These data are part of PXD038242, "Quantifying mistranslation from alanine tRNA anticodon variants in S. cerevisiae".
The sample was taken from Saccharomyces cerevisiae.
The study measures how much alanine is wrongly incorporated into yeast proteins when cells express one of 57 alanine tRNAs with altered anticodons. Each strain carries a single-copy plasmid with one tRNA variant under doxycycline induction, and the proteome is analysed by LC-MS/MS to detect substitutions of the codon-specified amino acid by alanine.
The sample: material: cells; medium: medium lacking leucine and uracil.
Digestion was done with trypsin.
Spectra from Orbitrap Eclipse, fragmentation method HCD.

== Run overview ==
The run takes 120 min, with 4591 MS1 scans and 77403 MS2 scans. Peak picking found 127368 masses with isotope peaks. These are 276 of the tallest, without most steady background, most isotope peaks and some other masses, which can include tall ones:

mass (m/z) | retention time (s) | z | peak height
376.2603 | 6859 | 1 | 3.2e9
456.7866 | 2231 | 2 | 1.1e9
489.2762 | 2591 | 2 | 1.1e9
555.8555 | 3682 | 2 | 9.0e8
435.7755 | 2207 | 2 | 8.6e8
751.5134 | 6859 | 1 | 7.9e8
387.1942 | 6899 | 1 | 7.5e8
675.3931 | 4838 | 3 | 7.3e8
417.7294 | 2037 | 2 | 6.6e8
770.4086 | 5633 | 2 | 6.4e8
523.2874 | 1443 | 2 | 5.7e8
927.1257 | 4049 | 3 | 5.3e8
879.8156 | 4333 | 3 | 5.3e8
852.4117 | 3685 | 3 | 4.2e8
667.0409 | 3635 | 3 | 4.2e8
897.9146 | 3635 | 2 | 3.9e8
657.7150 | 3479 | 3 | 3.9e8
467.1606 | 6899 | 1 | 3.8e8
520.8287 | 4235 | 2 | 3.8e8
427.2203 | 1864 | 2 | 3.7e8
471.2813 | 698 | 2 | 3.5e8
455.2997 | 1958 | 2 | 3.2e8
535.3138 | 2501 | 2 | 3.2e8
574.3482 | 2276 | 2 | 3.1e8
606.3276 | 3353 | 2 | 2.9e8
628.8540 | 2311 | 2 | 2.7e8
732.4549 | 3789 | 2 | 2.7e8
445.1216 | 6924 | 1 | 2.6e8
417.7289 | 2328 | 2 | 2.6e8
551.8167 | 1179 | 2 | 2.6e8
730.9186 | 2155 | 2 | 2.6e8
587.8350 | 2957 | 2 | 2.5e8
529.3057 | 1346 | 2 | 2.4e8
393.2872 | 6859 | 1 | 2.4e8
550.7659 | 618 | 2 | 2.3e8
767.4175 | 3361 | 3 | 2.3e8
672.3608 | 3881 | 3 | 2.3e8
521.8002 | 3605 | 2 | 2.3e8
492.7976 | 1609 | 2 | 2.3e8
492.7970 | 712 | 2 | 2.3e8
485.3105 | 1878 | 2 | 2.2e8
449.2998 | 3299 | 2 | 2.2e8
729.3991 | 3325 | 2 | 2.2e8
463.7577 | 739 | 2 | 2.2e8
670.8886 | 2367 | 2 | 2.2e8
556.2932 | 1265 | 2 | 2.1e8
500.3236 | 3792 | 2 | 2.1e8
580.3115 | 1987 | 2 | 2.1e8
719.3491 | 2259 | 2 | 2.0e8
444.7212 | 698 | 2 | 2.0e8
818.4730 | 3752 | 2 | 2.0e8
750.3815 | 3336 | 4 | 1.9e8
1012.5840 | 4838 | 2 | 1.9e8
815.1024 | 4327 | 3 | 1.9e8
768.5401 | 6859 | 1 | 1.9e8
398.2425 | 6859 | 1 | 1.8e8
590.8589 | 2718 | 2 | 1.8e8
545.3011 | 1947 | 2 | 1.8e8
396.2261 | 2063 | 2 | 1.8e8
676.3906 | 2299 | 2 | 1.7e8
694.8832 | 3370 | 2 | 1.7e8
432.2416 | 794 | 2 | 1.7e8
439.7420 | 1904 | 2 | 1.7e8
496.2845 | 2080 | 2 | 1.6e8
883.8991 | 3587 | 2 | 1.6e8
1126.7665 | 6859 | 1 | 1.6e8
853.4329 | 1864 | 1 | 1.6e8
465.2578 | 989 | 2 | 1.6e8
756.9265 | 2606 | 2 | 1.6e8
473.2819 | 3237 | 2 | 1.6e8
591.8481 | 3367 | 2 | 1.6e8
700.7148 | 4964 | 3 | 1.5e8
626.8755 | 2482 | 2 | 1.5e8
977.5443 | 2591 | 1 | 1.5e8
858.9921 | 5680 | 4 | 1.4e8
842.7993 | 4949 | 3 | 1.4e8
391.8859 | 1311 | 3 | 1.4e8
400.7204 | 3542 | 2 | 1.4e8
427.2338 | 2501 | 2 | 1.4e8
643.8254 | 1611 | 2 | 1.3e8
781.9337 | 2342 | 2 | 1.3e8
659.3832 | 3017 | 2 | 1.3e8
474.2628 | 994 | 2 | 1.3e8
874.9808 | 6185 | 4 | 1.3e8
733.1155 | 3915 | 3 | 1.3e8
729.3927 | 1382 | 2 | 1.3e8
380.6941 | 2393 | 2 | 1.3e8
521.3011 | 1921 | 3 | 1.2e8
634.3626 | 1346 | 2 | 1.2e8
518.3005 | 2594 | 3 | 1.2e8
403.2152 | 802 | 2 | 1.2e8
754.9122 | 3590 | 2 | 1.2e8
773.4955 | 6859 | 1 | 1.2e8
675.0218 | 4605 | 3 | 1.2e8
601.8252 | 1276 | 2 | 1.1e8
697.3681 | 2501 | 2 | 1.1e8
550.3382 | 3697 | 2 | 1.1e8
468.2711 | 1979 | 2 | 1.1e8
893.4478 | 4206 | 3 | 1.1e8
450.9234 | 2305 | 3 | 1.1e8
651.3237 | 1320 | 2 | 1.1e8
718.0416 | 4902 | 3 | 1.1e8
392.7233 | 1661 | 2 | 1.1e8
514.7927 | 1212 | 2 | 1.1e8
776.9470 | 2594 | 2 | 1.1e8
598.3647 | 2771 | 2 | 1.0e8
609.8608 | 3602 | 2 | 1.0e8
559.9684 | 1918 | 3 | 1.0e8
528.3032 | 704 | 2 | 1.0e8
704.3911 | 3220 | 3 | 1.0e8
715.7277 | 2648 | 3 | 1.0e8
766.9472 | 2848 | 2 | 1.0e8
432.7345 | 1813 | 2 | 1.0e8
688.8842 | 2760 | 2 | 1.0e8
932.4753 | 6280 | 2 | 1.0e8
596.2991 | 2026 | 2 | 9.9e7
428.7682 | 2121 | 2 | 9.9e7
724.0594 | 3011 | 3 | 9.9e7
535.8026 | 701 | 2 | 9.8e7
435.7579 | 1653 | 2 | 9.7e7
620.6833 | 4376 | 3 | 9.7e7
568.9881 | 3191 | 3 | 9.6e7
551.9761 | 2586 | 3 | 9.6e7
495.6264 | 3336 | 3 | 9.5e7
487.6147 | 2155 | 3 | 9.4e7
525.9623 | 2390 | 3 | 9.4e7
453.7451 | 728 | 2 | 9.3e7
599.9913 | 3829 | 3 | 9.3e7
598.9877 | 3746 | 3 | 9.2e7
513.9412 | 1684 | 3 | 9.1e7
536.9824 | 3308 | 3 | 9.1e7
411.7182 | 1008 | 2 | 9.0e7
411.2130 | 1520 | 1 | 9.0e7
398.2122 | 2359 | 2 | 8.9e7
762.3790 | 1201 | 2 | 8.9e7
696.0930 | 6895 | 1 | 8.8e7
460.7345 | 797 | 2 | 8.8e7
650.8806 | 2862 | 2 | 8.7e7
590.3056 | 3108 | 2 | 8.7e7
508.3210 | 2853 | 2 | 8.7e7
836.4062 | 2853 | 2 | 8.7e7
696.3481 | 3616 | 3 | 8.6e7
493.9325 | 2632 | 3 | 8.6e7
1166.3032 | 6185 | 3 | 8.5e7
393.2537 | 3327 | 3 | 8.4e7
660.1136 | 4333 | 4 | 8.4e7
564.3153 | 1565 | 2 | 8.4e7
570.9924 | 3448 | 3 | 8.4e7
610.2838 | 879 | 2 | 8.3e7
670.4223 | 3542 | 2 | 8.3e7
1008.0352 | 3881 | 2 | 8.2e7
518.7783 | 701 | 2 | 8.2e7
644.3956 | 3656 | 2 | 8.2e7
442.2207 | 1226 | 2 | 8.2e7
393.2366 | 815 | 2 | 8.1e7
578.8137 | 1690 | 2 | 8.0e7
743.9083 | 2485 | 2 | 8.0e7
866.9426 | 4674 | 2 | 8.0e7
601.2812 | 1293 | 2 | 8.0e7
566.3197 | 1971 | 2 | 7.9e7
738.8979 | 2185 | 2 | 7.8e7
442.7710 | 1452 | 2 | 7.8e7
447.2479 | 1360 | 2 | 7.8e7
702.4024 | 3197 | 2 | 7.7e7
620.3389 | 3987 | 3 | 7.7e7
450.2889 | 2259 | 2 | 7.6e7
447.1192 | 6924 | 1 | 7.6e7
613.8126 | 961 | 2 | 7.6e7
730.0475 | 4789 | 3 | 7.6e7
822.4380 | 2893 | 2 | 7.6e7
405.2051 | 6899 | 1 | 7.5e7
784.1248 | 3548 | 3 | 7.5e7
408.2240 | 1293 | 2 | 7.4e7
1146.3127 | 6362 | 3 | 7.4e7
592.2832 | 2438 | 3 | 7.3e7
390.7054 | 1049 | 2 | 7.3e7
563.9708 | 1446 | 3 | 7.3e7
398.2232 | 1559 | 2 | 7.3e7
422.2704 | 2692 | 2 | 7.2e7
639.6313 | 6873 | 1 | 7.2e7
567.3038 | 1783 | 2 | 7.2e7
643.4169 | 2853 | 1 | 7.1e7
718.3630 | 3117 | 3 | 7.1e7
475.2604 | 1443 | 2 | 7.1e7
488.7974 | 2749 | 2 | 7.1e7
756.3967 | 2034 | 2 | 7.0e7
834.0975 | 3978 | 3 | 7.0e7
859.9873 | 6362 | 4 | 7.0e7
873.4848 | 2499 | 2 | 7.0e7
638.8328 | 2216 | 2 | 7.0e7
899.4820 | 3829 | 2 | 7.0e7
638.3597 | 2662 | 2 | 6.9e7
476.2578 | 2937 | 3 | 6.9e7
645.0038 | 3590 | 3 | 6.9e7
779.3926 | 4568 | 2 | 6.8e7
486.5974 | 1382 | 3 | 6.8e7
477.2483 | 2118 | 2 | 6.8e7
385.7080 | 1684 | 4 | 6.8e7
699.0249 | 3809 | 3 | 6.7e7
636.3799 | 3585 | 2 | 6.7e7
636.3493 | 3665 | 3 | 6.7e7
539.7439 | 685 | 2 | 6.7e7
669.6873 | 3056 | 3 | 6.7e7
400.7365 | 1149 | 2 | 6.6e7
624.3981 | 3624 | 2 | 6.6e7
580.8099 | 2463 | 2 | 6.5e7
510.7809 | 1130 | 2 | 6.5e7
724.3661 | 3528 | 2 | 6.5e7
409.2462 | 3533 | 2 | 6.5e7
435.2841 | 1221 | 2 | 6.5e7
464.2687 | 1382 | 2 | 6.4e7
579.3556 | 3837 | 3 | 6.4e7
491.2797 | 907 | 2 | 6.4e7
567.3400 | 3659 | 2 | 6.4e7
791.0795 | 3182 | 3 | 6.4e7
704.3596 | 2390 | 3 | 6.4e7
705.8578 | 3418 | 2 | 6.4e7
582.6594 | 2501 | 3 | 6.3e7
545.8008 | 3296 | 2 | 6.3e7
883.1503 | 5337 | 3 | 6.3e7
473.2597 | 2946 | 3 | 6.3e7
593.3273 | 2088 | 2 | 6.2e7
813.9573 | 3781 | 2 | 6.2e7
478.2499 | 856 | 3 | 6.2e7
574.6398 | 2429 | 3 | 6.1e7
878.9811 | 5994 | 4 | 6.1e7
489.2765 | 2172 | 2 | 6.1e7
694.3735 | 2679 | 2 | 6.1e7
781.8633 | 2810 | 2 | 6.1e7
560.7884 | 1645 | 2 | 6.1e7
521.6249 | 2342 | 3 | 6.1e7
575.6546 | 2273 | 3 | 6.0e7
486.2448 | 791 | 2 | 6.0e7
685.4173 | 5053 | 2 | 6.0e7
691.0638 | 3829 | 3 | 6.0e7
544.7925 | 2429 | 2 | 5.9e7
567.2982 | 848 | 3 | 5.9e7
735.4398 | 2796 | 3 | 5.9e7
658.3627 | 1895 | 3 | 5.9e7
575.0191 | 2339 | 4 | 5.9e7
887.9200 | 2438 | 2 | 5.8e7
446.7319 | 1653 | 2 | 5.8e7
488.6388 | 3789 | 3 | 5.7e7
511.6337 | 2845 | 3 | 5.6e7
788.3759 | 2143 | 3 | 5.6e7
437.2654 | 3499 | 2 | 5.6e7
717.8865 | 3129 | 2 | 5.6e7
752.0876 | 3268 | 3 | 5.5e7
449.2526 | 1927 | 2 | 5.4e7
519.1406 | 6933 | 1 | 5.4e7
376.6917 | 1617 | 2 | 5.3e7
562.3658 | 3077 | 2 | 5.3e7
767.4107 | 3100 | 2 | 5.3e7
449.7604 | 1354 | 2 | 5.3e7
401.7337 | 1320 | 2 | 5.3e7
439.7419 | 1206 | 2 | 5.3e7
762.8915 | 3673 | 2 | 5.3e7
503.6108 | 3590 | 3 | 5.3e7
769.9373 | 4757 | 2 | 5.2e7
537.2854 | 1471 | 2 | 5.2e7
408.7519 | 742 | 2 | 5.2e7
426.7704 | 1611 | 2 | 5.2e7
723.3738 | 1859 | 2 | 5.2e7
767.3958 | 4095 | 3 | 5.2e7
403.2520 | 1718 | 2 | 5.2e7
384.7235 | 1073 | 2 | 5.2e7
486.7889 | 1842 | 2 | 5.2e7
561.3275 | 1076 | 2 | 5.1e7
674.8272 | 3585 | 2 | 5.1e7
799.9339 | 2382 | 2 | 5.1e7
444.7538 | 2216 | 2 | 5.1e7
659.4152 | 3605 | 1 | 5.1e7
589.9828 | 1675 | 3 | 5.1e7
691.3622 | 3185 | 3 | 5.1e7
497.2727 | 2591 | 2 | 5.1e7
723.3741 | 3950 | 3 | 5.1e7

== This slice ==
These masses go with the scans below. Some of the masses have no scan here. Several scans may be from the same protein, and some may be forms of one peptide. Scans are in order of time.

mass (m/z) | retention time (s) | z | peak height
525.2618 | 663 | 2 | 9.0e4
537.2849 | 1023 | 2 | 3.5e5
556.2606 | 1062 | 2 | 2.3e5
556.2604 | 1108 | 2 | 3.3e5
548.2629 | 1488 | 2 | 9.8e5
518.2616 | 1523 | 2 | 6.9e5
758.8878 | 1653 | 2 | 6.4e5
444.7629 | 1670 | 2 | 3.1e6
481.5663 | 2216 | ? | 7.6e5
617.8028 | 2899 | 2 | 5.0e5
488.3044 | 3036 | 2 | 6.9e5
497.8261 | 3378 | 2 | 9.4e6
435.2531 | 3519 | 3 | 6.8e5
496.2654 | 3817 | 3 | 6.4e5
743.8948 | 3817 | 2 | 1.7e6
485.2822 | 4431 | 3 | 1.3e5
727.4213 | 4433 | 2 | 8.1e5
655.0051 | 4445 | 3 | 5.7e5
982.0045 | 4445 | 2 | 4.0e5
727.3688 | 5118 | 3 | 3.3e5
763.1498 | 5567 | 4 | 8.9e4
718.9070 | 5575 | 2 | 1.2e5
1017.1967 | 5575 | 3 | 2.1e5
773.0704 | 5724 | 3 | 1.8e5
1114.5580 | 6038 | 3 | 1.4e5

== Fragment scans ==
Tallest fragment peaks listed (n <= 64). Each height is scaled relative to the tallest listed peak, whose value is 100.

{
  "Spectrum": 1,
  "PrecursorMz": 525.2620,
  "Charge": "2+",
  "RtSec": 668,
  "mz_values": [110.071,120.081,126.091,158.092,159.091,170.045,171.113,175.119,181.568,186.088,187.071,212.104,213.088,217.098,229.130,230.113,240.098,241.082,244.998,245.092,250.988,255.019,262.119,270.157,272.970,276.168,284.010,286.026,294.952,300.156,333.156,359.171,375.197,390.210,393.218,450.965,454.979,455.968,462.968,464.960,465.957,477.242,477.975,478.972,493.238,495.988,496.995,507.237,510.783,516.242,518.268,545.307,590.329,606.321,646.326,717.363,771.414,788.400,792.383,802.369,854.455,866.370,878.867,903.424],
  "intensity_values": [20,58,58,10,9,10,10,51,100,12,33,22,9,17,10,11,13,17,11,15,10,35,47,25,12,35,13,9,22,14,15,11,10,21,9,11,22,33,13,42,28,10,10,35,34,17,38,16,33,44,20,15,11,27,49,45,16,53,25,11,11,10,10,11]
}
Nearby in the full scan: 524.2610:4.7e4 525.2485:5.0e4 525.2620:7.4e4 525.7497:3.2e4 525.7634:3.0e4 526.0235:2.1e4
Interpretation: FNAAQQSQR (secure, 99%)
Protein: Tubulin-specific chaperone B (ALF1, P53904)
Peak identities: 120.081 [immonium F] | 158.092 [y1-NH3] | 175.119 [y1] | 245.092 [b2-NH3] | 262.119 [b2] | 333.156 [b3] | 390.210 [y3] | 518.268 [y4] | 646.326 [y5] | 717.363 [y6] | 788.400 [y7]

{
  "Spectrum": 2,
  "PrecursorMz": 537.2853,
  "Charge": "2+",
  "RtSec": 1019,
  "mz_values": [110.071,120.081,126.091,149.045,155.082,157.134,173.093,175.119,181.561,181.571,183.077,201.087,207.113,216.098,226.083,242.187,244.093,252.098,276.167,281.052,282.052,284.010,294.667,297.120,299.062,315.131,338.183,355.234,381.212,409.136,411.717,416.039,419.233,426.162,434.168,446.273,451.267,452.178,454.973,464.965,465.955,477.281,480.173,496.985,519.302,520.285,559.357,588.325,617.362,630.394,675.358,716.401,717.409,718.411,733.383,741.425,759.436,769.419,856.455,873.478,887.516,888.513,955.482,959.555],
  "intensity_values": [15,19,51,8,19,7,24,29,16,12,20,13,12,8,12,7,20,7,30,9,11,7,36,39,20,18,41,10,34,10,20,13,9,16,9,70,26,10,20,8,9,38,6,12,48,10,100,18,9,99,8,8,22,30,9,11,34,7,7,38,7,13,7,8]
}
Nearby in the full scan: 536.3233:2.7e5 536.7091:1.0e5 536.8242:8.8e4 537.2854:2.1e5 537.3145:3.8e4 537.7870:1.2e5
Interpretation: EANEALK(ac)TR (secure, 99%)
Protein: Uncharacterized protein YEL043W (YEL043W, P32618)
Peak identities: 126.091 [immonium K(ac)-NH3] | 173.093 [a2] | 175.119 [y1] | 183.077 [b2-H2O] | 201.087 [b2] | 216.098 [int NE-CO] | 226.083 [int NE-H2O] | 244.093 [int NE] | 276.167 [y2] | 297.120 [b3-H2O] | 315.131 [b3] | 355.234 [int ALK(ac)] | 426.162 [b4-H2O] | 446.273 [y3] | 559.357 [y4] | 630.394 [y5] | 741.425 [y6-H2O] | 759.436 [y6] | 856.455 [y7-NH3] | 873.478 [y7]

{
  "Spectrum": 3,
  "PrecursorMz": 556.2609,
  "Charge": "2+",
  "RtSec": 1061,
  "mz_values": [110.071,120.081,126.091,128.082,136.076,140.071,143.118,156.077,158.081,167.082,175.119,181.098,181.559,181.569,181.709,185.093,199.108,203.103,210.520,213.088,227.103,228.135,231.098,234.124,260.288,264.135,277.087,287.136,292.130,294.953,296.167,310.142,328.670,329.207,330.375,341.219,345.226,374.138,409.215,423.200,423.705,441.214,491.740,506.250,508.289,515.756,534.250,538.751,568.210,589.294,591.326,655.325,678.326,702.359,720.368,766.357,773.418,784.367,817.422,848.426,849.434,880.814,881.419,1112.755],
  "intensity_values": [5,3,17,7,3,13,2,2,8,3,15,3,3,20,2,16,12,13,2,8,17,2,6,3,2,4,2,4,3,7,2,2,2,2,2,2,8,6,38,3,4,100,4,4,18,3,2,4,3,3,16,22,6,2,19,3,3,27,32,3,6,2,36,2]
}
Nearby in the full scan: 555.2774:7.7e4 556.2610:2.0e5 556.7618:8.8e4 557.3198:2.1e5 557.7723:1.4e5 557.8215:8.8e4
Interpretation: ETPEM(ox)YK(ac)R (secure, 99%)
Protein: m7GpppX diphosphatase (DCS1, Q06151)
Peak identities: 126.091 [immonium K(ac)-NH3] | 136.076 [immonium Y] | 143.118 [immonium K(ac)] | 175.119 [y1] | 181.098 [int TP-H2O] | 199.108 [int TP] | 203.103 [a2] | 213.088 [b2-H2O] | 227.103 [int PE] | 231.098 [b2] | 277.087 [int EM(ox)] | 310.142 [b3-H2O] | 345.226 [y2] | 374.138 [int PEM(ox)] | 409.215 [y6-CH4SO^2] | 441.214 [y6^2] | 491.740 [y7^2] | 508.289 [y3] | 591.326 [y4-CH4SO] | 655.325 [y4] | 720.368 [y5-CH4SO] | 766.357 [y5-H2O] | 784.367 [y5] | 817.422 [y6-CH4SO] | 881.419 [y6]

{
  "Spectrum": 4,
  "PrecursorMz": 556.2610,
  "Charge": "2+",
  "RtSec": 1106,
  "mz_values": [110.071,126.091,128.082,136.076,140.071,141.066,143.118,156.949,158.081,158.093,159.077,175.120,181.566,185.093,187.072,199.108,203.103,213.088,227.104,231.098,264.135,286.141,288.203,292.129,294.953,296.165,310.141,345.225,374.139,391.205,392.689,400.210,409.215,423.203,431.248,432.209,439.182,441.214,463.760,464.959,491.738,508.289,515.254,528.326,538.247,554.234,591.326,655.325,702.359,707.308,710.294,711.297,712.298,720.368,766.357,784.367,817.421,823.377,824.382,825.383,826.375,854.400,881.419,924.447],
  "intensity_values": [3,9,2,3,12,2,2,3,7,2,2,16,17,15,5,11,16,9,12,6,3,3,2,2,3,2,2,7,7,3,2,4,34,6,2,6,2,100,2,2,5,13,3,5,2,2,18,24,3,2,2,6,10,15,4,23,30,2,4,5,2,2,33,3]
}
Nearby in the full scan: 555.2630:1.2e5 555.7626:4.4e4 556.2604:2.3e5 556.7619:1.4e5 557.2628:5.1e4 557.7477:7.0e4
The same precursor as scan 3. Shared peaks include that scan's y1, y2, y3, y4, y5, y6, y6^2 and y7^2.
Interpretation: ETPEM(ox)YK(ac)R (secure, 99%)
Protein: m7GpppX diphosphatase (DCS1, Q06151)
Peak identities: 126.091 [immonium K(ac)-NH3] | 136.076 [immonium Y] | 143.118 [immonium K(ac)] | 158.093 [y1-NH3] | 175.120 [y1] | 199.108 [int TP] | 203.103 [a2] | 213.088 [b2-H2O] | 227.104 [int PE] | 231.098 [b2] | 310.141 [b3-H2O] | 345.225 [y2] | 374.139 [int PEM(ox)] | 392.689 [y5^2] | 409.215 [y6-CH4SO^2] | 432.209 [y6-H2O^2] | 439.182 [b4-H2O] | 441.214 [y6^2] | 491.738 [y7^2] | 508.289 [y3] | 591.326 [y4-CH4SO] | 655.325 [y4] | 707.308 [int PEM(ox)YK(ac)] | 720.368 [y5-CH4SO] | 766.357 [y5-H2O] | 784.367 [y5] | 817.421 [y6-CH4SO] | 881.419 [y6]

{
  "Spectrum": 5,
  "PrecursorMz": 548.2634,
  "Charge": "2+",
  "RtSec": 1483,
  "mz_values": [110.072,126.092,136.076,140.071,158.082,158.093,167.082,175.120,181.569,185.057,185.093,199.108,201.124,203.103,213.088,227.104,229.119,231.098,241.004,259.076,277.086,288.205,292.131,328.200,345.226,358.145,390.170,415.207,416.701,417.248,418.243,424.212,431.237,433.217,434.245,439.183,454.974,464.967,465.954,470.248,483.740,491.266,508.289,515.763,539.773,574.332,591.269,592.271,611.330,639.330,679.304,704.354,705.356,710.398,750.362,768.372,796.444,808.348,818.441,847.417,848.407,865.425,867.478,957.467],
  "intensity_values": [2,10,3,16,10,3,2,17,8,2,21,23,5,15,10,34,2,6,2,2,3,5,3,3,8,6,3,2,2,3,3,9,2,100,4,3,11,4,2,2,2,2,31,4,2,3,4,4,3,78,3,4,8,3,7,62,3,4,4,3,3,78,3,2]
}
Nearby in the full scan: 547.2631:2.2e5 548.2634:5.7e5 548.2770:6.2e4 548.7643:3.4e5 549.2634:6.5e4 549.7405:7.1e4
Against scan 3, the neutral mass is about 15.99 Da lighter. The peaks in common include that scan's b2, y1, y2 and y3. Shifted by that mass, divided by the ion's charge: that scan's y4 to 639.330, y5 to 768.372, y6 to 865.425, y6^2 to 433.217, y7^2 to 483.740.
Interpretation: ETPEMYK(ac)R (secure, 99%)
Protein: m7GpppX diphosphatase (DCS1, Q06151)
Peak identities: 126.092 [immonium K(ac)-NH3] | 136.076 [immonium Y] | 158.093 [y1-NH3] | 175.120 [y1] | 199.108 [int TP] | 203.103 [a2] | 213.088 [b2-H2O] | 227.104 [int PE] | 231.098 [b2] | 328.200 [y2-NH3] | 345.226 [y2] | 358.145 [int PEM] | 424.212 [y6-H2O^2] | 433.217 [y6^2] | 439.183 [b4-H2O] | 483.740 [y7^2] | 491.266 [y3-NH3] | 508.289 [y3] | 639.330 [y4] | 750.362 [y5-H2O] | 768.372 [y5] | 847.417 [y6-H2O] | 848.407 [y6-NH3] | 865.425 [y6]

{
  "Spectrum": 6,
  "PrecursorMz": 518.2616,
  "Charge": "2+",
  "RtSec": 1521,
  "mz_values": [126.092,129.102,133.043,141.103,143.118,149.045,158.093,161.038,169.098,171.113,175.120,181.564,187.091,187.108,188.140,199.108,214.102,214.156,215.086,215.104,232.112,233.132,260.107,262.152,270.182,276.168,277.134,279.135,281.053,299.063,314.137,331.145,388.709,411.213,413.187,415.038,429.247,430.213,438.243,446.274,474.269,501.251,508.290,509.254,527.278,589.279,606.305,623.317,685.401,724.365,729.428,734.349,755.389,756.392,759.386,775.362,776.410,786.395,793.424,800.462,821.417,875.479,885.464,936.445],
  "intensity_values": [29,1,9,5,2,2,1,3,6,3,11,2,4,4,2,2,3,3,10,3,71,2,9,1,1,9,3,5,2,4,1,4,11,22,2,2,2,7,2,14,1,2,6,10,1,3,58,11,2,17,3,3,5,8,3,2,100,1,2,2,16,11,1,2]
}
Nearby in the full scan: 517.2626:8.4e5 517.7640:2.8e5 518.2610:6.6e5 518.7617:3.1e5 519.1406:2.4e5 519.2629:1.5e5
Interpretation: VDPTDYK(ac)R (secure, 99%)
Protein: Glycerol-3-phosphate O-acyltransferase 1 (SCT1, P32784)
Peak identities: 126.092 [immonium K(ac)-NH3] | 143.118 [immonium K(ac)] | 158.093 [y1-NH3] | 175.120 [y1] | 187.108 [a2] | 215.104 [b2] | 411.213 [y6^2] | 508.290 [y3] | 509.254 [precursor-H2O^2] | 623.317 [y4] | 724.365 [y5] | 821.417 [y6] | 936.445 [y7]

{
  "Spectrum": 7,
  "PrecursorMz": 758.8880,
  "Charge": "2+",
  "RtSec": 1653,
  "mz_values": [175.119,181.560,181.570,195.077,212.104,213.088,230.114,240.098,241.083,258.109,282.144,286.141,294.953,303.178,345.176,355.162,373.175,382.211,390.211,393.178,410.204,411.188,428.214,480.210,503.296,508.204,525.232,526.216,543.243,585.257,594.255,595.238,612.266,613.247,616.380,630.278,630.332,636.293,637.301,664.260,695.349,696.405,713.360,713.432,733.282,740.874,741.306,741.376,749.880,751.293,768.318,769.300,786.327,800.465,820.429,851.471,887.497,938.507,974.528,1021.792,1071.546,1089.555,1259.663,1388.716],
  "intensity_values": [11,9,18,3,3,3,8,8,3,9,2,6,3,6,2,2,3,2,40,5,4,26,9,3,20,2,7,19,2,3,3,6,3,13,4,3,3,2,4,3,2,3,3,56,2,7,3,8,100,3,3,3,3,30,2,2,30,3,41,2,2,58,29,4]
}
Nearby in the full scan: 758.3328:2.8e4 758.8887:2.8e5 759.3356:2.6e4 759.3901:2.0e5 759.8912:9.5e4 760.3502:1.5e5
Interpretation: QEK(ac)DSSSPIISQR (secure, 99%)
Protein: Glycerol-3-phosphate O-acyltransferase 1 (SCT1, P32784)
Peak identities: 175.119 [y1] | 230.114 [a2] | 240.098 [b2-H2O] | 241.083 [b2-NH3] | 258.109 [b2] | 286.141 [int K(ac)D] | 303.178 [y2] | 355.162 [int K(ac)DS-H2O] | 373.175 [int K(ac)DS] | 390.211 [y3] | 410.204 [b3-H2O] | 411.188 [b3-NH3] | 428.214 [b3] | 503.296 [y4] | 525.232 [b4-H2O] | 526.216 [b4-NH3] | 543.243 [b4] | 612.266 [b5-H2O] | 613.247 [b5-NH3] | 616.380 [y5] | 630.278 [b5] | 630.332 [y11^2] | 696.405 [y6-NH3] | 713.432 [y6] | 749.880 [precursor-H2O^2] | 786.327 [b7-H2O] | 800.465 [y7] | 887.497 [y8] | 974.528 [y9] | 1071.546 [y10-H2O] | 1089.555 [y10] | 1259.663 [y11] | 1388.716 [y12]

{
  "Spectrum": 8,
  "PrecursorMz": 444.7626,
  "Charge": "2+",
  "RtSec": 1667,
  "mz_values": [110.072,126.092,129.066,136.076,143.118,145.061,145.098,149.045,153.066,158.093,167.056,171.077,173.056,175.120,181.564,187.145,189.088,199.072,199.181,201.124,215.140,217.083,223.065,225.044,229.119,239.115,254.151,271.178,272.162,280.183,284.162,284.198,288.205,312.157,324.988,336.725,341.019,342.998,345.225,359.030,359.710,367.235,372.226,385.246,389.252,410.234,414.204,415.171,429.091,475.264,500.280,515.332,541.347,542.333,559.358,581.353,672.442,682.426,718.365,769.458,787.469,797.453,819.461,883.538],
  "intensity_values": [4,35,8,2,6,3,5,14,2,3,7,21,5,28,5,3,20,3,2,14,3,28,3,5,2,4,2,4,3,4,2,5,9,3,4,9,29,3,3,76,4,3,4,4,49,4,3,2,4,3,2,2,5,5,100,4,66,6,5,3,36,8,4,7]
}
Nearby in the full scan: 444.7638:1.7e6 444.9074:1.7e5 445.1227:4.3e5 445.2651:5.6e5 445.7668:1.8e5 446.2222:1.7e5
Interpretation: TDIK(ac)TIR (secure, 99%)
Protein: m7GpppX diphosphatase (DCS1, Q06151)
Peak identities: 126.092 [immonium K(ac)-NH3] | 143.118 [immonium K(ac)] | 158.093 [y1-NH3] | 175.120 [y1] | 187.145 [int TI-CO] | 189.088 [a2] | 199.072 [b2-H2O] | 201.124 [int DI-CO] | 215.140 [int TI] | 217.083 [b2] | 229.119 [int DI] | 254.151 [int K(ac)T-H2O] | 271.178 [y2-NH3] | 272.162 [int K(ac)T] | 280.183 [y4^2] | 284.198 [int IK(ac)] | 288.205 [y2] | 312.157 [b3-H2O] | 336.725 [y5^2] | 367.235 [int IK(ac)T-H2O] | 372.226 [y3-NH3] | 385.246 [int IK(ac)T] | 389.252 [y3] | 541.347 [y4-H2O] | 542.333 [y4-NH3] | 559.358 [y4] | 672.442 [y5] | 769.458 [y6-H2O] | 787.469 [y6]

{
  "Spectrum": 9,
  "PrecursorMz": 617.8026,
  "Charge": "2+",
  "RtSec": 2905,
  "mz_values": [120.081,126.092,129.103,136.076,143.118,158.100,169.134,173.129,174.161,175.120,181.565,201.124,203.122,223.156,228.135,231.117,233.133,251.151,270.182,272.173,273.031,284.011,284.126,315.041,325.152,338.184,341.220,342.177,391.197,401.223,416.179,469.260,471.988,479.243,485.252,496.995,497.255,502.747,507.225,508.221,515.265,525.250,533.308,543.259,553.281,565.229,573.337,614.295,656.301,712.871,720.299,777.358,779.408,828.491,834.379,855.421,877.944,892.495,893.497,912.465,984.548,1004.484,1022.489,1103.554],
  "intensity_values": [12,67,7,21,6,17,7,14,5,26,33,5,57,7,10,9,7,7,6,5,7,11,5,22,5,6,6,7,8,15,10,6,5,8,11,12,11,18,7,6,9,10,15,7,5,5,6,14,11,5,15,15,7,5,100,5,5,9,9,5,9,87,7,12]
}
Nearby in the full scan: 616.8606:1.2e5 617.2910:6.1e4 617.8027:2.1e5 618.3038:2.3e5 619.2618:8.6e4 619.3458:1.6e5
Interpretation: MVK(ac)GYEFYR (secure, 99%)
Protein: Glycerol-3-phosphate O-acyltransferase 1 (SCT1, P32784)
Peak identities: 120.081 [immonium F] | 126.092 [immonium K(ac)-NH3] | 136.076 [immonium Y] | 143.118 [immonium K(ac)] | 175.120 [y1] | 203.122 [a2] | 228.135 [int K(ac)G] | 231.117 [b2] | 270.182 [int VK(ac)] | 338.184 [y2] | 391.197 [int K(ac)GY] | 401.223 [b3] | 485.252 [y3] | 502.747 [y7^2] | 614.295 [y4] | 777.358 [y5] | 834.379 [y6] | 1004.484 [y7] | 1103.554 [y8]

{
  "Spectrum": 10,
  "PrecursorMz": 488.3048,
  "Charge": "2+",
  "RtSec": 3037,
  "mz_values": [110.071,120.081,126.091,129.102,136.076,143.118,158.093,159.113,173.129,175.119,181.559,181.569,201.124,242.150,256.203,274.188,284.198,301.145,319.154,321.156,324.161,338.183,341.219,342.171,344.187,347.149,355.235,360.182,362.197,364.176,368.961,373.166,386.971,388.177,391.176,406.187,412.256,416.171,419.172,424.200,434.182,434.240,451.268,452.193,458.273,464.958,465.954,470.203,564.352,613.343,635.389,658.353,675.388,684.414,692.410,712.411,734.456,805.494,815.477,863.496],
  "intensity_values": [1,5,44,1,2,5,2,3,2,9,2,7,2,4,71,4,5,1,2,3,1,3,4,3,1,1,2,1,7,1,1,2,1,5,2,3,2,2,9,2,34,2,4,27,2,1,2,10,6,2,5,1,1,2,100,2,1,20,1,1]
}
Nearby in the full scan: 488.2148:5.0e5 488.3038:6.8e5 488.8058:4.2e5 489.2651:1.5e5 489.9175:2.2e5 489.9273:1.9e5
Interpretation: K(ac)IGALLYR (secure, 99%)
Protein: Clathrin heavy chain (CHC1, P22137)
Peak identities: 126.091 [immonium K(ac)-NH3] | 136.076 [immonium Y] | 143.118 [a1] | 158.093 [y1-NH3] | 175.119 [y1] | 242.150 [int IGA] | 256.203 [a2] | 284.198 [b2] | 321.156 [y2-NH3] | 338.183 [y2] | 341.219 [b3] | 355.235 [int IGAL] | 412.256 [b4] | 434.240 [y3-NH3] | 451.268 [y3] | 564.352 [y4] | 635.389 [y5] | 675.388 [y6-NH3] | 692.410 [y6] | 805.494 [y7]

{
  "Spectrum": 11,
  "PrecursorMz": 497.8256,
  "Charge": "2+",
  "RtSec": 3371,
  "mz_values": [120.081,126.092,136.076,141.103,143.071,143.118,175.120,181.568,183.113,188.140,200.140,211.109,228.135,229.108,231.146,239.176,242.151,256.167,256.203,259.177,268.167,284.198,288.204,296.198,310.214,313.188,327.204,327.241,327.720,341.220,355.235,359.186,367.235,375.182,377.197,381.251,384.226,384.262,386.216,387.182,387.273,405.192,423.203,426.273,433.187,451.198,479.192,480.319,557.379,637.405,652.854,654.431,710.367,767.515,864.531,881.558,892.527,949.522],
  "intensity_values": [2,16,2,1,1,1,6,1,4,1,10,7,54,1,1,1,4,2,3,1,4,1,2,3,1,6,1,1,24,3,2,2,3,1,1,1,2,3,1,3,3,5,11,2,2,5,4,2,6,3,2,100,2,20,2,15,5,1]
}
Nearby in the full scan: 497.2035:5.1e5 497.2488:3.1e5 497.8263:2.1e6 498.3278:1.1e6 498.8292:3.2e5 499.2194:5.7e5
Interpretation: INIPK(ac)VIR (secure, 99%)
Protein: Clathrin heavy chain (CHC1, P22137)
Peak identities: 126.092 [immonium K(ac)-NH3] | 143.118 [immonium K(ac)] | 175.120 [y1] | 200.140 [a2] | 211.109 [b2-NH3] | 228.135 [b2] | 268.167 [int PK(ac)] | 288.204 [y2] | 327.720 [y5^2] | 341.220 [b3] | 367.235 [int PK(ac)V] | 381.251 [int IPK(ac)] | 384.262 [y6^2] | 387.273 [y3] | 480.319 [int IPK(ac)V] | 557.379 [y4] | 637.405 [y5-NH3] | 654.431 [y5] | 767.515 [y6] | 864.531 [y7-NH3] | 881.558 [y7]

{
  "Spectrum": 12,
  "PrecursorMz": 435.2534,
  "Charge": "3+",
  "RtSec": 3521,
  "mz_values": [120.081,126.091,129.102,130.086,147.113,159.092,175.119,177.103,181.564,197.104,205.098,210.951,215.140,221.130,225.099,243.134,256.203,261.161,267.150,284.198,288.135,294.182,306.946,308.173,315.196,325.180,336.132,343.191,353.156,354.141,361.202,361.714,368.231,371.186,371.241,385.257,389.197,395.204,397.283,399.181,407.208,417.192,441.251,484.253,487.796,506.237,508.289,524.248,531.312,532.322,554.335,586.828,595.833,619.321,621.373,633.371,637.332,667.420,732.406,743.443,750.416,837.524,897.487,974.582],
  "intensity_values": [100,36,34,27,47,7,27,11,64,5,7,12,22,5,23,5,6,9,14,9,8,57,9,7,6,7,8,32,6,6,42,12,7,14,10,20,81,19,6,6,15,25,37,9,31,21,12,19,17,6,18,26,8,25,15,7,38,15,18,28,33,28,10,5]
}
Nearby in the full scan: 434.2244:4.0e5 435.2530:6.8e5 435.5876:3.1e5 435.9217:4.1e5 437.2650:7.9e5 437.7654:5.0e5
Interpretation: LESHK(ac)LIFFK (secure, 99%)
Protein: Clathrin heavy chain (CHC1, P22137)
Peak identities: 120.081 [immonium F] | 126.091 [immonium K(ac)-NH3] | 129.102 [y1-H2O] | 130.086 [y1-NH3] | 147.113 [y1] | 197.104 [int SH-CO] | 215.140 [a2] | 221.130 [y3^2] | 225.099 [int SH] | 243.134 [b2] | 256.203 [int K(ac)L-CO] | 261.161 [int IF] | 284.198 [int K(ac)L] | 294.182 [y2] | 308.173 [int HK(ac)] | 336.132 [int ESH-H2O] | 354.141 [int ESH] | 395.204 [int SHK(ac)] | 397.283 [int K(ac)LI] | 441.251 [y3] | 487.796 [y7^2] | 508.289 [int SHK(ac)L] | 524.248 [int ESHK(ac)] | 531.312 [y8^2] | 554.335 [y4] | 586.828 [y9-H2O^2] | 595.833 [y9^2] | 619.321 [b5-H2O] | 637.332 [b5] | 667.420 [y5] | 732.406 [b6-H2O] | 750.416 [b6] | 837.524 [y6] | 974.582 [y7]

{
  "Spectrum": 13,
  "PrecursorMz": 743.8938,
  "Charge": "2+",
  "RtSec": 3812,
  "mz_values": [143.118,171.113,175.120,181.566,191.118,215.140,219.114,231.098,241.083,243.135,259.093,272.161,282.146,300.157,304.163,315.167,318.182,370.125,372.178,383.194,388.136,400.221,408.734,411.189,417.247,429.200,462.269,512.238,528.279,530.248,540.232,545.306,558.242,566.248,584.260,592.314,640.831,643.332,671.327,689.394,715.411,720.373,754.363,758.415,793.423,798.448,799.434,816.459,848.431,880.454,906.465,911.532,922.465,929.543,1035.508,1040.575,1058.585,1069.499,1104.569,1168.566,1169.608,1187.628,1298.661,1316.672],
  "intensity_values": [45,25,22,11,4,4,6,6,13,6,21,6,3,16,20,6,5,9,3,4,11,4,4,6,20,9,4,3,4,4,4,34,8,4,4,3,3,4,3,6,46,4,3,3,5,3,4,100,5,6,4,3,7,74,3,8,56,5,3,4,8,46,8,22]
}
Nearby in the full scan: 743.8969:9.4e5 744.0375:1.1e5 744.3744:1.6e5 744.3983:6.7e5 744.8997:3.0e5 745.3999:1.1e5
Interpretation: GLEEELTK(ac)QLER (secure, 99%)
Protein: m7GpppX diphosphatase (DCS1, Q06151)
Peak identities: 143.118 [a2] | 171.113 [b2] | 175.120 [y1] | 215.140 [int LT] | 231.098 [int EE-CO] | 241.083 [int EE-H2O] | 243.135 [int LE] | 259.093 [int EE] | 272.161 [a3] | 282.146 [b3-H2O] | 300.157 [b3] | 304.163 [y2] | 370.125 [int EEE-H2O] | 372.178 [int LEE] | 388.136 [int EEE] | 400.221 [y3-NH3] | 408.734 [y6^2] | 411.189 [b4-H2O] | 417.247 [y3] | 429.200 [b4] | 528.279 [y4-NH3] | 530.248 [a5] | 540.232 [b5-H2O] | 545.306 [y4] | 558.242 [b5] | 592.314 [b10^2] | 643.332 [a6] | 671.327 [b6] | 715.411 [y5] | 754.363 [b7-H2O] | 798.448 [y6-H2O] | 799.434 [y6-NH3] | 816.459 [y6] | 911.532 [y7-H2O] | 929.543 [y7] | 1040.575 [y8-H2O] | 1058.585 [y8] | 1187.628 [y9] | 1298.661 [y10-H2O] | 1316.672 [y10]

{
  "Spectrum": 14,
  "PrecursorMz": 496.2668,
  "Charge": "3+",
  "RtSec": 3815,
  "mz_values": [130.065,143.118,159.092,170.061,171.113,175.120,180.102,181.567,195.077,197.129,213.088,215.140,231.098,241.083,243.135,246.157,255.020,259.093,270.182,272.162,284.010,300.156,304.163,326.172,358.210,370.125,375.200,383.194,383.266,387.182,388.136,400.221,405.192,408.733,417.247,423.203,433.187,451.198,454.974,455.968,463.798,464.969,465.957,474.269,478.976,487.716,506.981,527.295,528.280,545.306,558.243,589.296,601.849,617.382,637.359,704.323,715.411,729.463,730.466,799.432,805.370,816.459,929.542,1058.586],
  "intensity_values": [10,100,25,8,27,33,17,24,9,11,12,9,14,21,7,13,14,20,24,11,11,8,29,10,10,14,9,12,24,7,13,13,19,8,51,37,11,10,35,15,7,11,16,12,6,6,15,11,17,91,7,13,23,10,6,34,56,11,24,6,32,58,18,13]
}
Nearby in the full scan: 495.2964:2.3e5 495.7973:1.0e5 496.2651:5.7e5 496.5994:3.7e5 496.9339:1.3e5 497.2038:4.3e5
The same neutral mass as scan 13, in a different charge state and at about the same time. The peaks in common include that scan's y2, y3, y4, y5, y6, y6^2, y7 and y8.
Interpretation: GLEEELTK(ac)QLER (secure, 99%)
Protein: m7GpppX diphosphatase (DCS1, Q06151)
Peak identities: 143.118 [a2] | 171.113 [b2] | 175.120 [y1] | 197.129 [int LT-H2O] | 215.140 [int LT] | 231.098 [int EE-CO] | 241.083 [int EE-H2O] | 243.135 [int LE] | 259.093 [int EE] | 272.162 [a3] | 300.156 [b3] | 304.163 [y2] | 358.210 [y5^2] | 370.125 [int EEE-H2O] | 388.136 [int EEE] | 400.221 [y3-NH3] | 408.733 [y6^2] | 417.247 [y3] | 527.295 [y4-H2O] | 528.280 [y4-NH3] | 545.306 [y4] | 558.243 [b5] | 715.411 [y5] | 799.432 [y6-NH3] | 816.459 [y6] | 929.542 [y7] | 1058.586 [y8]

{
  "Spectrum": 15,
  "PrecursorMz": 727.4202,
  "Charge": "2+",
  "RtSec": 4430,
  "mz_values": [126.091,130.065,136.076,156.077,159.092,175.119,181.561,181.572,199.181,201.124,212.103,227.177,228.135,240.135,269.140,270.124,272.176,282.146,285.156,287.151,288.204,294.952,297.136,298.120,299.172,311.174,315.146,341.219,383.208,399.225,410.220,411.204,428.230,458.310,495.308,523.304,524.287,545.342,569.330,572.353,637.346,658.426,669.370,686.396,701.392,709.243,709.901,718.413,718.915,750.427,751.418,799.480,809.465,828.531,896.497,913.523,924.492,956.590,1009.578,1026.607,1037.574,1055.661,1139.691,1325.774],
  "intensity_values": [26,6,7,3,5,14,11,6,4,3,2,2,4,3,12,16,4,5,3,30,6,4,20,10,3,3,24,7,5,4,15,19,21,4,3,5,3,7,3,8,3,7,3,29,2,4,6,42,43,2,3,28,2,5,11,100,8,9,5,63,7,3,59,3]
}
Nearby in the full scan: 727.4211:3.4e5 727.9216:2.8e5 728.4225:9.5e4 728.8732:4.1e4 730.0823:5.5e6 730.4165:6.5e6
Interpretation: QWLINLNNK(ac)IR (secure, 99%)
Protein: m7GpppX diphosphatase (DCS1, Q06151)
Peak identities: 126.091 [immonium K(ac)-NH3] | 159.092 [immonium W] | 175.119 [y1] | 199.181 [int LI-CO] | 227.177 [int LI] | 228.135 [int IN] | 285.156 [int NK(ac)] | 287.151 [a2] | 288.204 [y2] | 297.136 [b2-H2O] | 298.120 [b2-NH3] | 315.146 [b2] | 341.219 [int LIN] | 410.220 [b3-H2O] | 411.204 [b3-NH3] | 428.230 [b3] | 458.310 [y3] | 523.304 [b4-H2O] | 524.287 [b4-NH3] | 572.353 [y4] | 637.346 [b5-H2O] | 669.370 [y5-NH3] | 686.396 [y5] | 718.413 [precursor-H2O^2] | 718.915 [precursor-H2O^2 M+1] | 750.427 [b6-H2O] | 751.418 [b6-NH3] | 799.480 [y6] | 896.497 [y7-NH3] | 913.523 [y7] | 1009.578 [y8-NH3] | 1026.607 [y8] | 1139.691 [y9] | 1325.774 [y10]

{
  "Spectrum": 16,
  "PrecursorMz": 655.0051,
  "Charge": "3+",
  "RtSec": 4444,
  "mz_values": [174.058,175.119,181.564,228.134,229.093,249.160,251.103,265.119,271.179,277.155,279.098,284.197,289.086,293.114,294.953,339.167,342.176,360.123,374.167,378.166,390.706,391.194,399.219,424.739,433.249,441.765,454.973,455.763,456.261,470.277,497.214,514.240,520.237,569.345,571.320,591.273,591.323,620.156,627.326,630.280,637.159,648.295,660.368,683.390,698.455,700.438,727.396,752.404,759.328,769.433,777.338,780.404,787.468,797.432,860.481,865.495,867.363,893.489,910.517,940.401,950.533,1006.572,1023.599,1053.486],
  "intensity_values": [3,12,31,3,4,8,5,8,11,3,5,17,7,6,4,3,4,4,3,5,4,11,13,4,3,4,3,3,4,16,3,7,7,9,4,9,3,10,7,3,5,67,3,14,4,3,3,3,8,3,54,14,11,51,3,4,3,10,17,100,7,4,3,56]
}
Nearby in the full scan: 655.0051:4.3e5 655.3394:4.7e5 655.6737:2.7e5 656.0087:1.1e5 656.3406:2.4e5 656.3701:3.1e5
Interpretation: LK(ac)WVNNILYEGAESER (probable, 85%) / (ac)-LKWVNNILYEGAESER (outside chance, 10%)
Protein: m7GpppX diphosphatase (DCS1, Q06151)
Peak identities for the first candidate: 175.119 [y1] | 228.134 [int NI] | 229.093 [int NN] | 249.160 [int LY-CO] | 265.119 [int YE-CO] | 277.155 [int LY] | 284.197 [b2] | 293.114 [int YE] | 342.176 [int NNI] | 374.167 [y3-NH3] | 390.706 [b6-NH3^2] | 391.194 [y3] | 399.219 [b6^2] | 455.763 [b7^2] | 456.261 [int K(ac)WV] | 470.277 [b3] | 514.240 [int WVNN] | 520.237 [y4] | 569.345 [b4] | 591.273 [y5] | 630.280 [y6-H2O] | 648.295 [y6] | 683.390 [b5] | 759.328 [y7-H2O] | 769.433 [a6] | 777.338 [y7] | 780.404 [b6-NH3] | 797.432 [b6] | 893.489 [b7-NH3] | 910.517 [b7] | 940.401 [y8] | 1006.572 [b8-NH3] | 1023.599 [b8] | 1053.486 [y9]

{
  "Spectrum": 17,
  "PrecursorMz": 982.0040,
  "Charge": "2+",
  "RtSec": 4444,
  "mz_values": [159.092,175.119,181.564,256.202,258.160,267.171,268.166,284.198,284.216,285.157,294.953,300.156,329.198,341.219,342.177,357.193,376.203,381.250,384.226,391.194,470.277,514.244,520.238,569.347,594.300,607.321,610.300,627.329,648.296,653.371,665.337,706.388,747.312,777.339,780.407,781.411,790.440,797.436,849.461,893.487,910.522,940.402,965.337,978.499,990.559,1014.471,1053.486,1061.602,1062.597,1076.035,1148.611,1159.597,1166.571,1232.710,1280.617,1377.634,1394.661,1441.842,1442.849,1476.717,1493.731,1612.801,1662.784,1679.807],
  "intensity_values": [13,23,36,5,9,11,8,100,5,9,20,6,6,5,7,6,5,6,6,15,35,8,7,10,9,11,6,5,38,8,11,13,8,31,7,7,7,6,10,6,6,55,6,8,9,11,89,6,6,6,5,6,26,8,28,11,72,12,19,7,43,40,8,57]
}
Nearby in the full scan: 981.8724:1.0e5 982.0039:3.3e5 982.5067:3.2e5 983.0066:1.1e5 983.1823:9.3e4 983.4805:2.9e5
The same neutral mass as scan 16, in a different charge state and at about the same time. Shared peaks include that scan's b7, y1, y3, y4, y6, y7, y8 and y9.
Interpretation: LK(ac)WVNNILYEGAESER (secure, 98%)
Protein: m7GpppX diphosphatase (DCS1, Q06151)
Peak identities: 159.092 [immonium W] | 175.119 [y1] | 256.202 [a2] | 267.171 [b2-NH3] | 284.198 [b2] | 329.198 [int K(ac)W-CO] | 341.219 [int NIL] | 342.177 [int NNI] | 357.193 [int K(ac)W] | 391.194 [y3] | 470.277 [b3] | 514.244 [int WVNN] | 520.238 [y4] | 569.347 [b4] | 648.296 [y6] | 777.339 [y7] | 780.407 [b6-NH3] | 781.411 [b6-NH3 M+1] | 797.436 [b6] | 893.487 [b7-NH3] | 910.522 [b7] | 940.402 [y8] | 1053.486 [y9] | 1166.571 [y10] | 1280.617 [y11] | 1377.634 [y12-NH3] | 1394.661 [y12] | 1493.731 [y13] | 1662.784 [y14-NH3] | 1679.807 [y14]

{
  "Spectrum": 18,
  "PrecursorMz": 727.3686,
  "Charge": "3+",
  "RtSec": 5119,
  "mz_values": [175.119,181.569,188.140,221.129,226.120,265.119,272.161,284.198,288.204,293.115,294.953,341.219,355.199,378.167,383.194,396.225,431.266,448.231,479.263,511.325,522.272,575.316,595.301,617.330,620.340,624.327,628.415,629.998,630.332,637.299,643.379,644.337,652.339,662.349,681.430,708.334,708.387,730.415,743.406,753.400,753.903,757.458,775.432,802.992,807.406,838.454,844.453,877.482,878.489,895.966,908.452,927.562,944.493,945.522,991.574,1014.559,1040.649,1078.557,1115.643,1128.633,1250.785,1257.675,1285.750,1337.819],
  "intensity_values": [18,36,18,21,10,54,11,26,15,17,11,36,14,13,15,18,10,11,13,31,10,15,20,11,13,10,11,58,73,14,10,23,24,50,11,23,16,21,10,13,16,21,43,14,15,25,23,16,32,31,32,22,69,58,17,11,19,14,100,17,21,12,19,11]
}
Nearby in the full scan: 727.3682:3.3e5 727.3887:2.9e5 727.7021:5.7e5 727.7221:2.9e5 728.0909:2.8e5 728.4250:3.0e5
Interpretation: YEPDK(ac)TFEHLK(ac)LFWSR (probable, 90%)
Protein: Clathrin heavy chain (CHC1, P22137)
Peak identities: 175.119 [y1] | 265.119 [a2] | 293.115 [b2] | 378.167 [int TFE] | 383.194 [int PDK(ac)] | 431.266 [int K(ac)LF] | 448.231 [y3] | 595.301 [y4] | 620.340 [y9-H2O^2] | 629.998 [y14^3] | 630.332 [y14^3 M+1] | 708.387 [y5] | 753.400 [y11^2] | 753.903 [y11^2 M+1] | 838.454 [y12^2] | 878.489 [y6] | 895.966 [y13^2] | 944.493 [y14^2] | 991.574 [y7] | 1128.633 [y8] | 1257.675 [y9]

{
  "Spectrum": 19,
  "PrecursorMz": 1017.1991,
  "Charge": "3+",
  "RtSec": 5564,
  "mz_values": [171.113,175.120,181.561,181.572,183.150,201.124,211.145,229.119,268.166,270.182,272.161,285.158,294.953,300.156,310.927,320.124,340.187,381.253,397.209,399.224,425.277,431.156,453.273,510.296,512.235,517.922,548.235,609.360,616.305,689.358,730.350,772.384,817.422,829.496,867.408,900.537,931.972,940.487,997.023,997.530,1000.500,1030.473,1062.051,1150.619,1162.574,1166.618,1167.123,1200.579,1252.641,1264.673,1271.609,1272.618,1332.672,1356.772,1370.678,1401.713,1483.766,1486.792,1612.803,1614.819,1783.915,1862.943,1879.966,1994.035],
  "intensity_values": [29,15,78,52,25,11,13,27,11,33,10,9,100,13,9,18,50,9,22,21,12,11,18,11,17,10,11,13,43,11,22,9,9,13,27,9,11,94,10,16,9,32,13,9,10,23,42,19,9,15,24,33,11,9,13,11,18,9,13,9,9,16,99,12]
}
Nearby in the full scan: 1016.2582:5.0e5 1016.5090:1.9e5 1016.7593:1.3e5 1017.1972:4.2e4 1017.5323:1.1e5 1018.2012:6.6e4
Interpretation: AVVEFGDPIEIPK(ac)ELVAK(ac)YHNPETNR (probable, 90%)
Protein: Glycerol-3-phosphate O-acyltransferase 1 (SCT1, P32784)
Peak identities: 171.113 [b2] | 175.120 [y1] | 183.150 [int PI-CO] | 201.124 [int VE-CO] | 211.145 [int PI] | 229.119 [int VE] | 268.166 [int PK(ac)] | 270.182 [b3] | 272.161 [int K(ac)E-CO] | 300.156 [int K(ac)E] | 320.124 [int FGD] | 340.187 [int PIE] | 397.209 [int PK(ac)E] | 399.224 [b4] | 453.273 [int PIEI] | 510.296 [int EIPK(ac)] | 609.360 [int PK(ac)ELV] | 616.305 [y5] | 730.350 [y6] | 867.408 [y7] | 931.972 [y15-NH3^2] | 940.487 [y15^2] | 997.023 [y16^2] | 997.530 [y16^2 M+1] | 1030.473 [y8] | 1166.618 [y19^2] | 1167.123 [y19^2 M+1] | 1200.579 [y9] | 1252.641 [y21^2] | 1271.609 [y10] | 1272.618 [y10 M+1] | 1370.678 [y11] | 1483.766 [y12] | 1612.803 [y13] | 1862.943 [y15-NH3] | 1879.966 [y15]

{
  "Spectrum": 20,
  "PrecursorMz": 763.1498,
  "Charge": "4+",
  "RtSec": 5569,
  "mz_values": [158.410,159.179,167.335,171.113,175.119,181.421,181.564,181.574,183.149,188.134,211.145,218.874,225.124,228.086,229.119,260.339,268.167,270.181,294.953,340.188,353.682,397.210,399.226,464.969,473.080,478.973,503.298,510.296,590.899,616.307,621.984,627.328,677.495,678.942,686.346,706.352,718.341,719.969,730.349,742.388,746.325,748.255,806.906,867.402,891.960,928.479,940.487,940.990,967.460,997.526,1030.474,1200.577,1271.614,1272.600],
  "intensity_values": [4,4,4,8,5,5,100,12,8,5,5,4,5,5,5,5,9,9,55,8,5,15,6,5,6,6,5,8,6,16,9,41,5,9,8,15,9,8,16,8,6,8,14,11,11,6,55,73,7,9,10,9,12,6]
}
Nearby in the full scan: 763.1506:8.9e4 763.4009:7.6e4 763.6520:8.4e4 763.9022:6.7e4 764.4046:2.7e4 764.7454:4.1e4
The same neutral mass as scan 19, in a different charge state and at about the same time. Recurring here: that scan's y1, y5, y6, y7, y8, y9, y10 and y15^2.
Interpretation: AVVEFGDPIEIPK(ac)ELVAK(ac)YHNPETNR (probable, 90%)
Protein: Glycerol-3-phosphate O-acyltransferase 1 (SCT1, P32784)
Peak identities: 171.113 [b2] | 175.119 [y1] | 270.181 [b3] | 340.188 [int PIE] | 397.210 [int PK(ac)E] | 399.226 [b4] | 510.296 [int EIPK(ac)] | 616.307 [y5] | 627.328 [y15^3] | 718.341 [b7] | 730.349 [y6] | 742.388 [y12^2] | 806.906 [y13^2] | 867.402 [y7] | 891.960 [y14^2] | 928.479 [b9] | 940.487 [y15^2] | 940.990 [y15^2 M+1] | 1030.474 [y8] | 1200.577 [y9] | 1271.614 [y10]

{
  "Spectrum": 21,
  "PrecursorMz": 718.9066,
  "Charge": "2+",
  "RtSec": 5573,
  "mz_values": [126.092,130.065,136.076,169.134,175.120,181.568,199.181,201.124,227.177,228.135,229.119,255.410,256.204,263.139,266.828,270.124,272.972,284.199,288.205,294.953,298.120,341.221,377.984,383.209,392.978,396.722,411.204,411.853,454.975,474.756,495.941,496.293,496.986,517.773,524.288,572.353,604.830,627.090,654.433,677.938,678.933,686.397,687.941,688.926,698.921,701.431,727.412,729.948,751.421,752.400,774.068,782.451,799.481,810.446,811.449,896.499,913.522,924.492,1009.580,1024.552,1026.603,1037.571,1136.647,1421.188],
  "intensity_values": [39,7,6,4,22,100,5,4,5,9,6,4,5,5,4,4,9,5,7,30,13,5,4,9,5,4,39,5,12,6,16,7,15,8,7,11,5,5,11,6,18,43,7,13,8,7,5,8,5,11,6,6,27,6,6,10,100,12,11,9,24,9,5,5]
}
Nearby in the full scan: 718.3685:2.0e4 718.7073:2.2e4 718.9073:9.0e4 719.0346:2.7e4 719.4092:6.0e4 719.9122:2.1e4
Against scan 15, this peptide measures about 17.03 Da lighter. The peaks in common include that scan's y1, y2, y4, y5, y6, y7 and y8. Shifted by that mass: that scan's b2 to 298.120, b3 to 411.204.
Interpretation: (pyro)-QWLINLNNK(ac)IR (secure, 99%)
Protein: m7GpppX diphosphatase (DCS1, Q06151)
Peak identities: 126.092 [immonium K(ac)-NH3] | 175.120 [y1] | 199.181 [int LI-CO] | 227.177 [int LI] | 228.135 [int IN] | 256.204 [int K(ac)I-CO] | 270.124 [a2] | 284.199 [int K(ac)I] | 288.205 [y2] | 298.120 [b2] | 341.221 [int LIN] | 383.209 [a3] | 411.204 [b3] | 496.293 [a4] | 524.288 [b4] | 572.353 [y4] | 686.397 [y5] | 751.421 [b6] | 782.451 [y6-NH3] | 799.481 [y6] | 896.499 [y7-NH3] | 913.522 [y7] | 1009.580 [y8-NH3] | 1026.603 [y8]

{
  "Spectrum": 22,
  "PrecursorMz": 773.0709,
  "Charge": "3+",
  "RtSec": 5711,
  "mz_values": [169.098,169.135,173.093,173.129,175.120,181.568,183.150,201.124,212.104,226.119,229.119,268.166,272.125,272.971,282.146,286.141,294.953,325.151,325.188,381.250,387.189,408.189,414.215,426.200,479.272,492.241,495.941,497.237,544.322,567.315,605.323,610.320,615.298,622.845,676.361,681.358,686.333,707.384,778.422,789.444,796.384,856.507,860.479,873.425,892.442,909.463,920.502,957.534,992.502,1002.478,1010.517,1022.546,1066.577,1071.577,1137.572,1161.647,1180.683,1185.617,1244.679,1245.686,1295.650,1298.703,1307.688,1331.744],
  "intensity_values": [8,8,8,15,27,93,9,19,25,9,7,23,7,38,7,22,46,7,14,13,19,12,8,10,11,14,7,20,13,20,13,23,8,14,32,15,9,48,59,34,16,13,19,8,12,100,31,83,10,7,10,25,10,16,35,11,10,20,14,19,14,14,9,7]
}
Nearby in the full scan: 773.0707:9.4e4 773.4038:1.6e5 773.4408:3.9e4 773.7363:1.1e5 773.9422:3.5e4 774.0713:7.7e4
Interpretation: NDPK(ac)IADLTK(ac)DIMAYNAALR (favoured, 75%)
Protein: Glycerol-3-phosphate O-acyltransferase 1 (SCT1, P32784), if the peptide is right
Peak identities: 175.120 [y1] | 381.250 [int PK(ac)I] | 387.189 [int TK(ac)D] | 497.237 [b4] | 544.322 [y5] | 567.315 [int PK(ac)IAD] | 610.320 [b5] | 681.358 [b6] | 707.384 [y6] | 778.422 [y7] | 796.384 [b7] | 892.442 [b8-NH3] | 909.463 [b8] | 992.502 [b9-H2O] | 1010.517 [b9] | 1022.546 [y9] | 1137.572 [y10] | 1295.650 [b11] | 1307.688 [y11]

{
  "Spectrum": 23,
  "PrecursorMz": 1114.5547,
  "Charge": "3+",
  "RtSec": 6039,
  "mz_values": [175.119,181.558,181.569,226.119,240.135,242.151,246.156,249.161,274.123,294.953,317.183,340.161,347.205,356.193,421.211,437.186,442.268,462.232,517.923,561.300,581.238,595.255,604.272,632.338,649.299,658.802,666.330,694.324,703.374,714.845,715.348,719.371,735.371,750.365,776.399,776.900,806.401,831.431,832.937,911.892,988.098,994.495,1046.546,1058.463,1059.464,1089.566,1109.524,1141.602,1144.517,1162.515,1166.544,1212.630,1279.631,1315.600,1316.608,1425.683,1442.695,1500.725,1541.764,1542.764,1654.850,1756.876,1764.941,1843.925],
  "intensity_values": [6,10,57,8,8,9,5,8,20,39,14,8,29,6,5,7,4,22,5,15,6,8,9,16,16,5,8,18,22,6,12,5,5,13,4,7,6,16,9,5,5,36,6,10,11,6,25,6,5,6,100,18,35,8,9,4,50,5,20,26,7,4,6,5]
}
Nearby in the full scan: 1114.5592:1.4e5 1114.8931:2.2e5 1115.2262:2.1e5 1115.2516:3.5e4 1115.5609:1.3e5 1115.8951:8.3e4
Interpretation: LC(cam)YSAVSNYSK(ac)LASTLVYLGDYQAAVDTAR (secure, 99%)
Protein: Clathrin heavy chain (CHC1, P22137)
Peak identities: 175.119 [y1] | 242.151 [int AAV] | 246.156 [y2] | 274.123 [b2] | 347.205 [y3] | 421.211 [int YSK(ac)] | 437.186 [b3] | 442.268 [int SK(ac)LA] | 462.232 [y4] | 561.300 [y5] | 595.255 [b5] | 632.338 [y6] | 649.299 [b11-H2O^2] | 666.330 [a6] | 694.324 [b6] | 703.374 [y7] | 714.845 [b12^2] | 750.365 [b13^2] | 831.431 [y8] | 994.495 [y9] | 1058.463 [b9] | 1059.464 [b9 M+1] | 1109.524 [y10] | 1166.544 [y11] | 1279.631 [y12] | 1315.600 [b11] | 1316.608 [b11 M+1] | 1442.695 [y13] | 1541.764 [y14] | 1542.764 [y14 M+1] | 1654.850 [y15]

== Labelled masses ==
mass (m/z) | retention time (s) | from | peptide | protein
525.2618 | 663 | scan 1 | FNAAQQSQR | ALF1
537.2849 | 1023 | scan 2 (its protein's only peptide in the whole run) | EANEALK(ac)TR | YEL043W (rests on one peptide)
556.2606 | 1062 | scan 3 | ETPEM(ox)YK(ac)R | DCS1
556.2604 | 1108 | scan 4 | ETPEM(ox)YK(ac)R | DCS1
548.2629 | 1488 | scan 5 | ETPEMYK(ac)R | DCS1
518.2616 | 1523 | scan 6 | VDPTDYK(ac)R | SCT1
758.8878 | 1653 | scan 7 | QEK(ac)DSSSPIISQR | SCT1
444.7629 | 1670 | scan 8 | TDIK(ac)TIR | DCS1
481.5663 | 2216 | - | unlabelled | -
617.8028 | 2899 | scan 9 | MVK(ac)GYEFYR | SCT1
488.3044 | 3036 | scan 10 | K(ac)IGALLYR | CHC1
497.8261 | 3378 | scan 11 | INIPK(ac)VIR | CHC1
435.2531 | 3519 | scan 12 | LESHK(ac)LIFFK | CHC1
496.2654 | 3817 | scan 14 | GLEEELTK(ac)QLER | DCS1
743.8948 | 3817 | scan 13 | GLEEELTK(ac)QLER | DCS1
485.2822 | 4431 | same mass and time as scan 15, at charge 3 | QWLINLNNK(ac)IR | DCS1
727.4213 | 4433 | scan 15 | QWLINLNNK(ac)IR | DCS1
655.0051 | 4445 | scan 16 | LK(ac)WVNNILYEGAESER (site uncertain) | DCS1
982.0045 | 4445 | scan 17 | LK(ac)WVNNILYEGAESER | DCS1
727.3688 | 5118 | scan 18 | YEPDK(ac)TFEHLK(ac)LFWSR | CHC1
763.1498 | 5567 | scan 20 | AVVEFGDPIEIPK(ac)ELVAK(ac)YHNPETNR | SCT1
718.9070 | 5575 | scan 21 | (pyro)-QWLINLNNK(ac)IR | DCS1
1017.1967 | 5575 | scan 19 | AVVEFGDPIEIPK(ac)ELVAK(ac)YHNPETNR | SCT1
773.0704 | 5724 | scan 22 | NDPK(ac)IADLTK(ac)DIMAYNAALR (uncertain) | SCT1, if the peptide is right
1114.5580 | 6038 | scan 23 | LC(cam)YSAVSNYSK(ac)LASTLVYLGDYQAAVDTAR | CHC1

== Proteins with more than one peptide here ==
- Scans 3, 4, 5, 8, 13, 14, 15, 16, 17 and 21: 5 peptides of m7GpppX diphosphatase (DCS1, Q06151). These scans cover residues 137-144, 159-174, 214-220, 228-238 and 325-336 of its 350 residues.
- Scans 6, 7, 9, 19 and 20: 4 peptides of Glycerol-3-phosphate O-acyltransferase 1 (SCT1, P32784). These scans cover residues 154-161, 303-328, 385-393 and 635-647 of its 759 residues. Scan 22 may belong here too.
- Scans 10, 11, 12, 18 and 23: 5 peptides of Clathrin heavy chain (CHC1, P22137). These scans cover residues 1222-1251, 1333-1356 and 1505-1522 of its 1653 residues.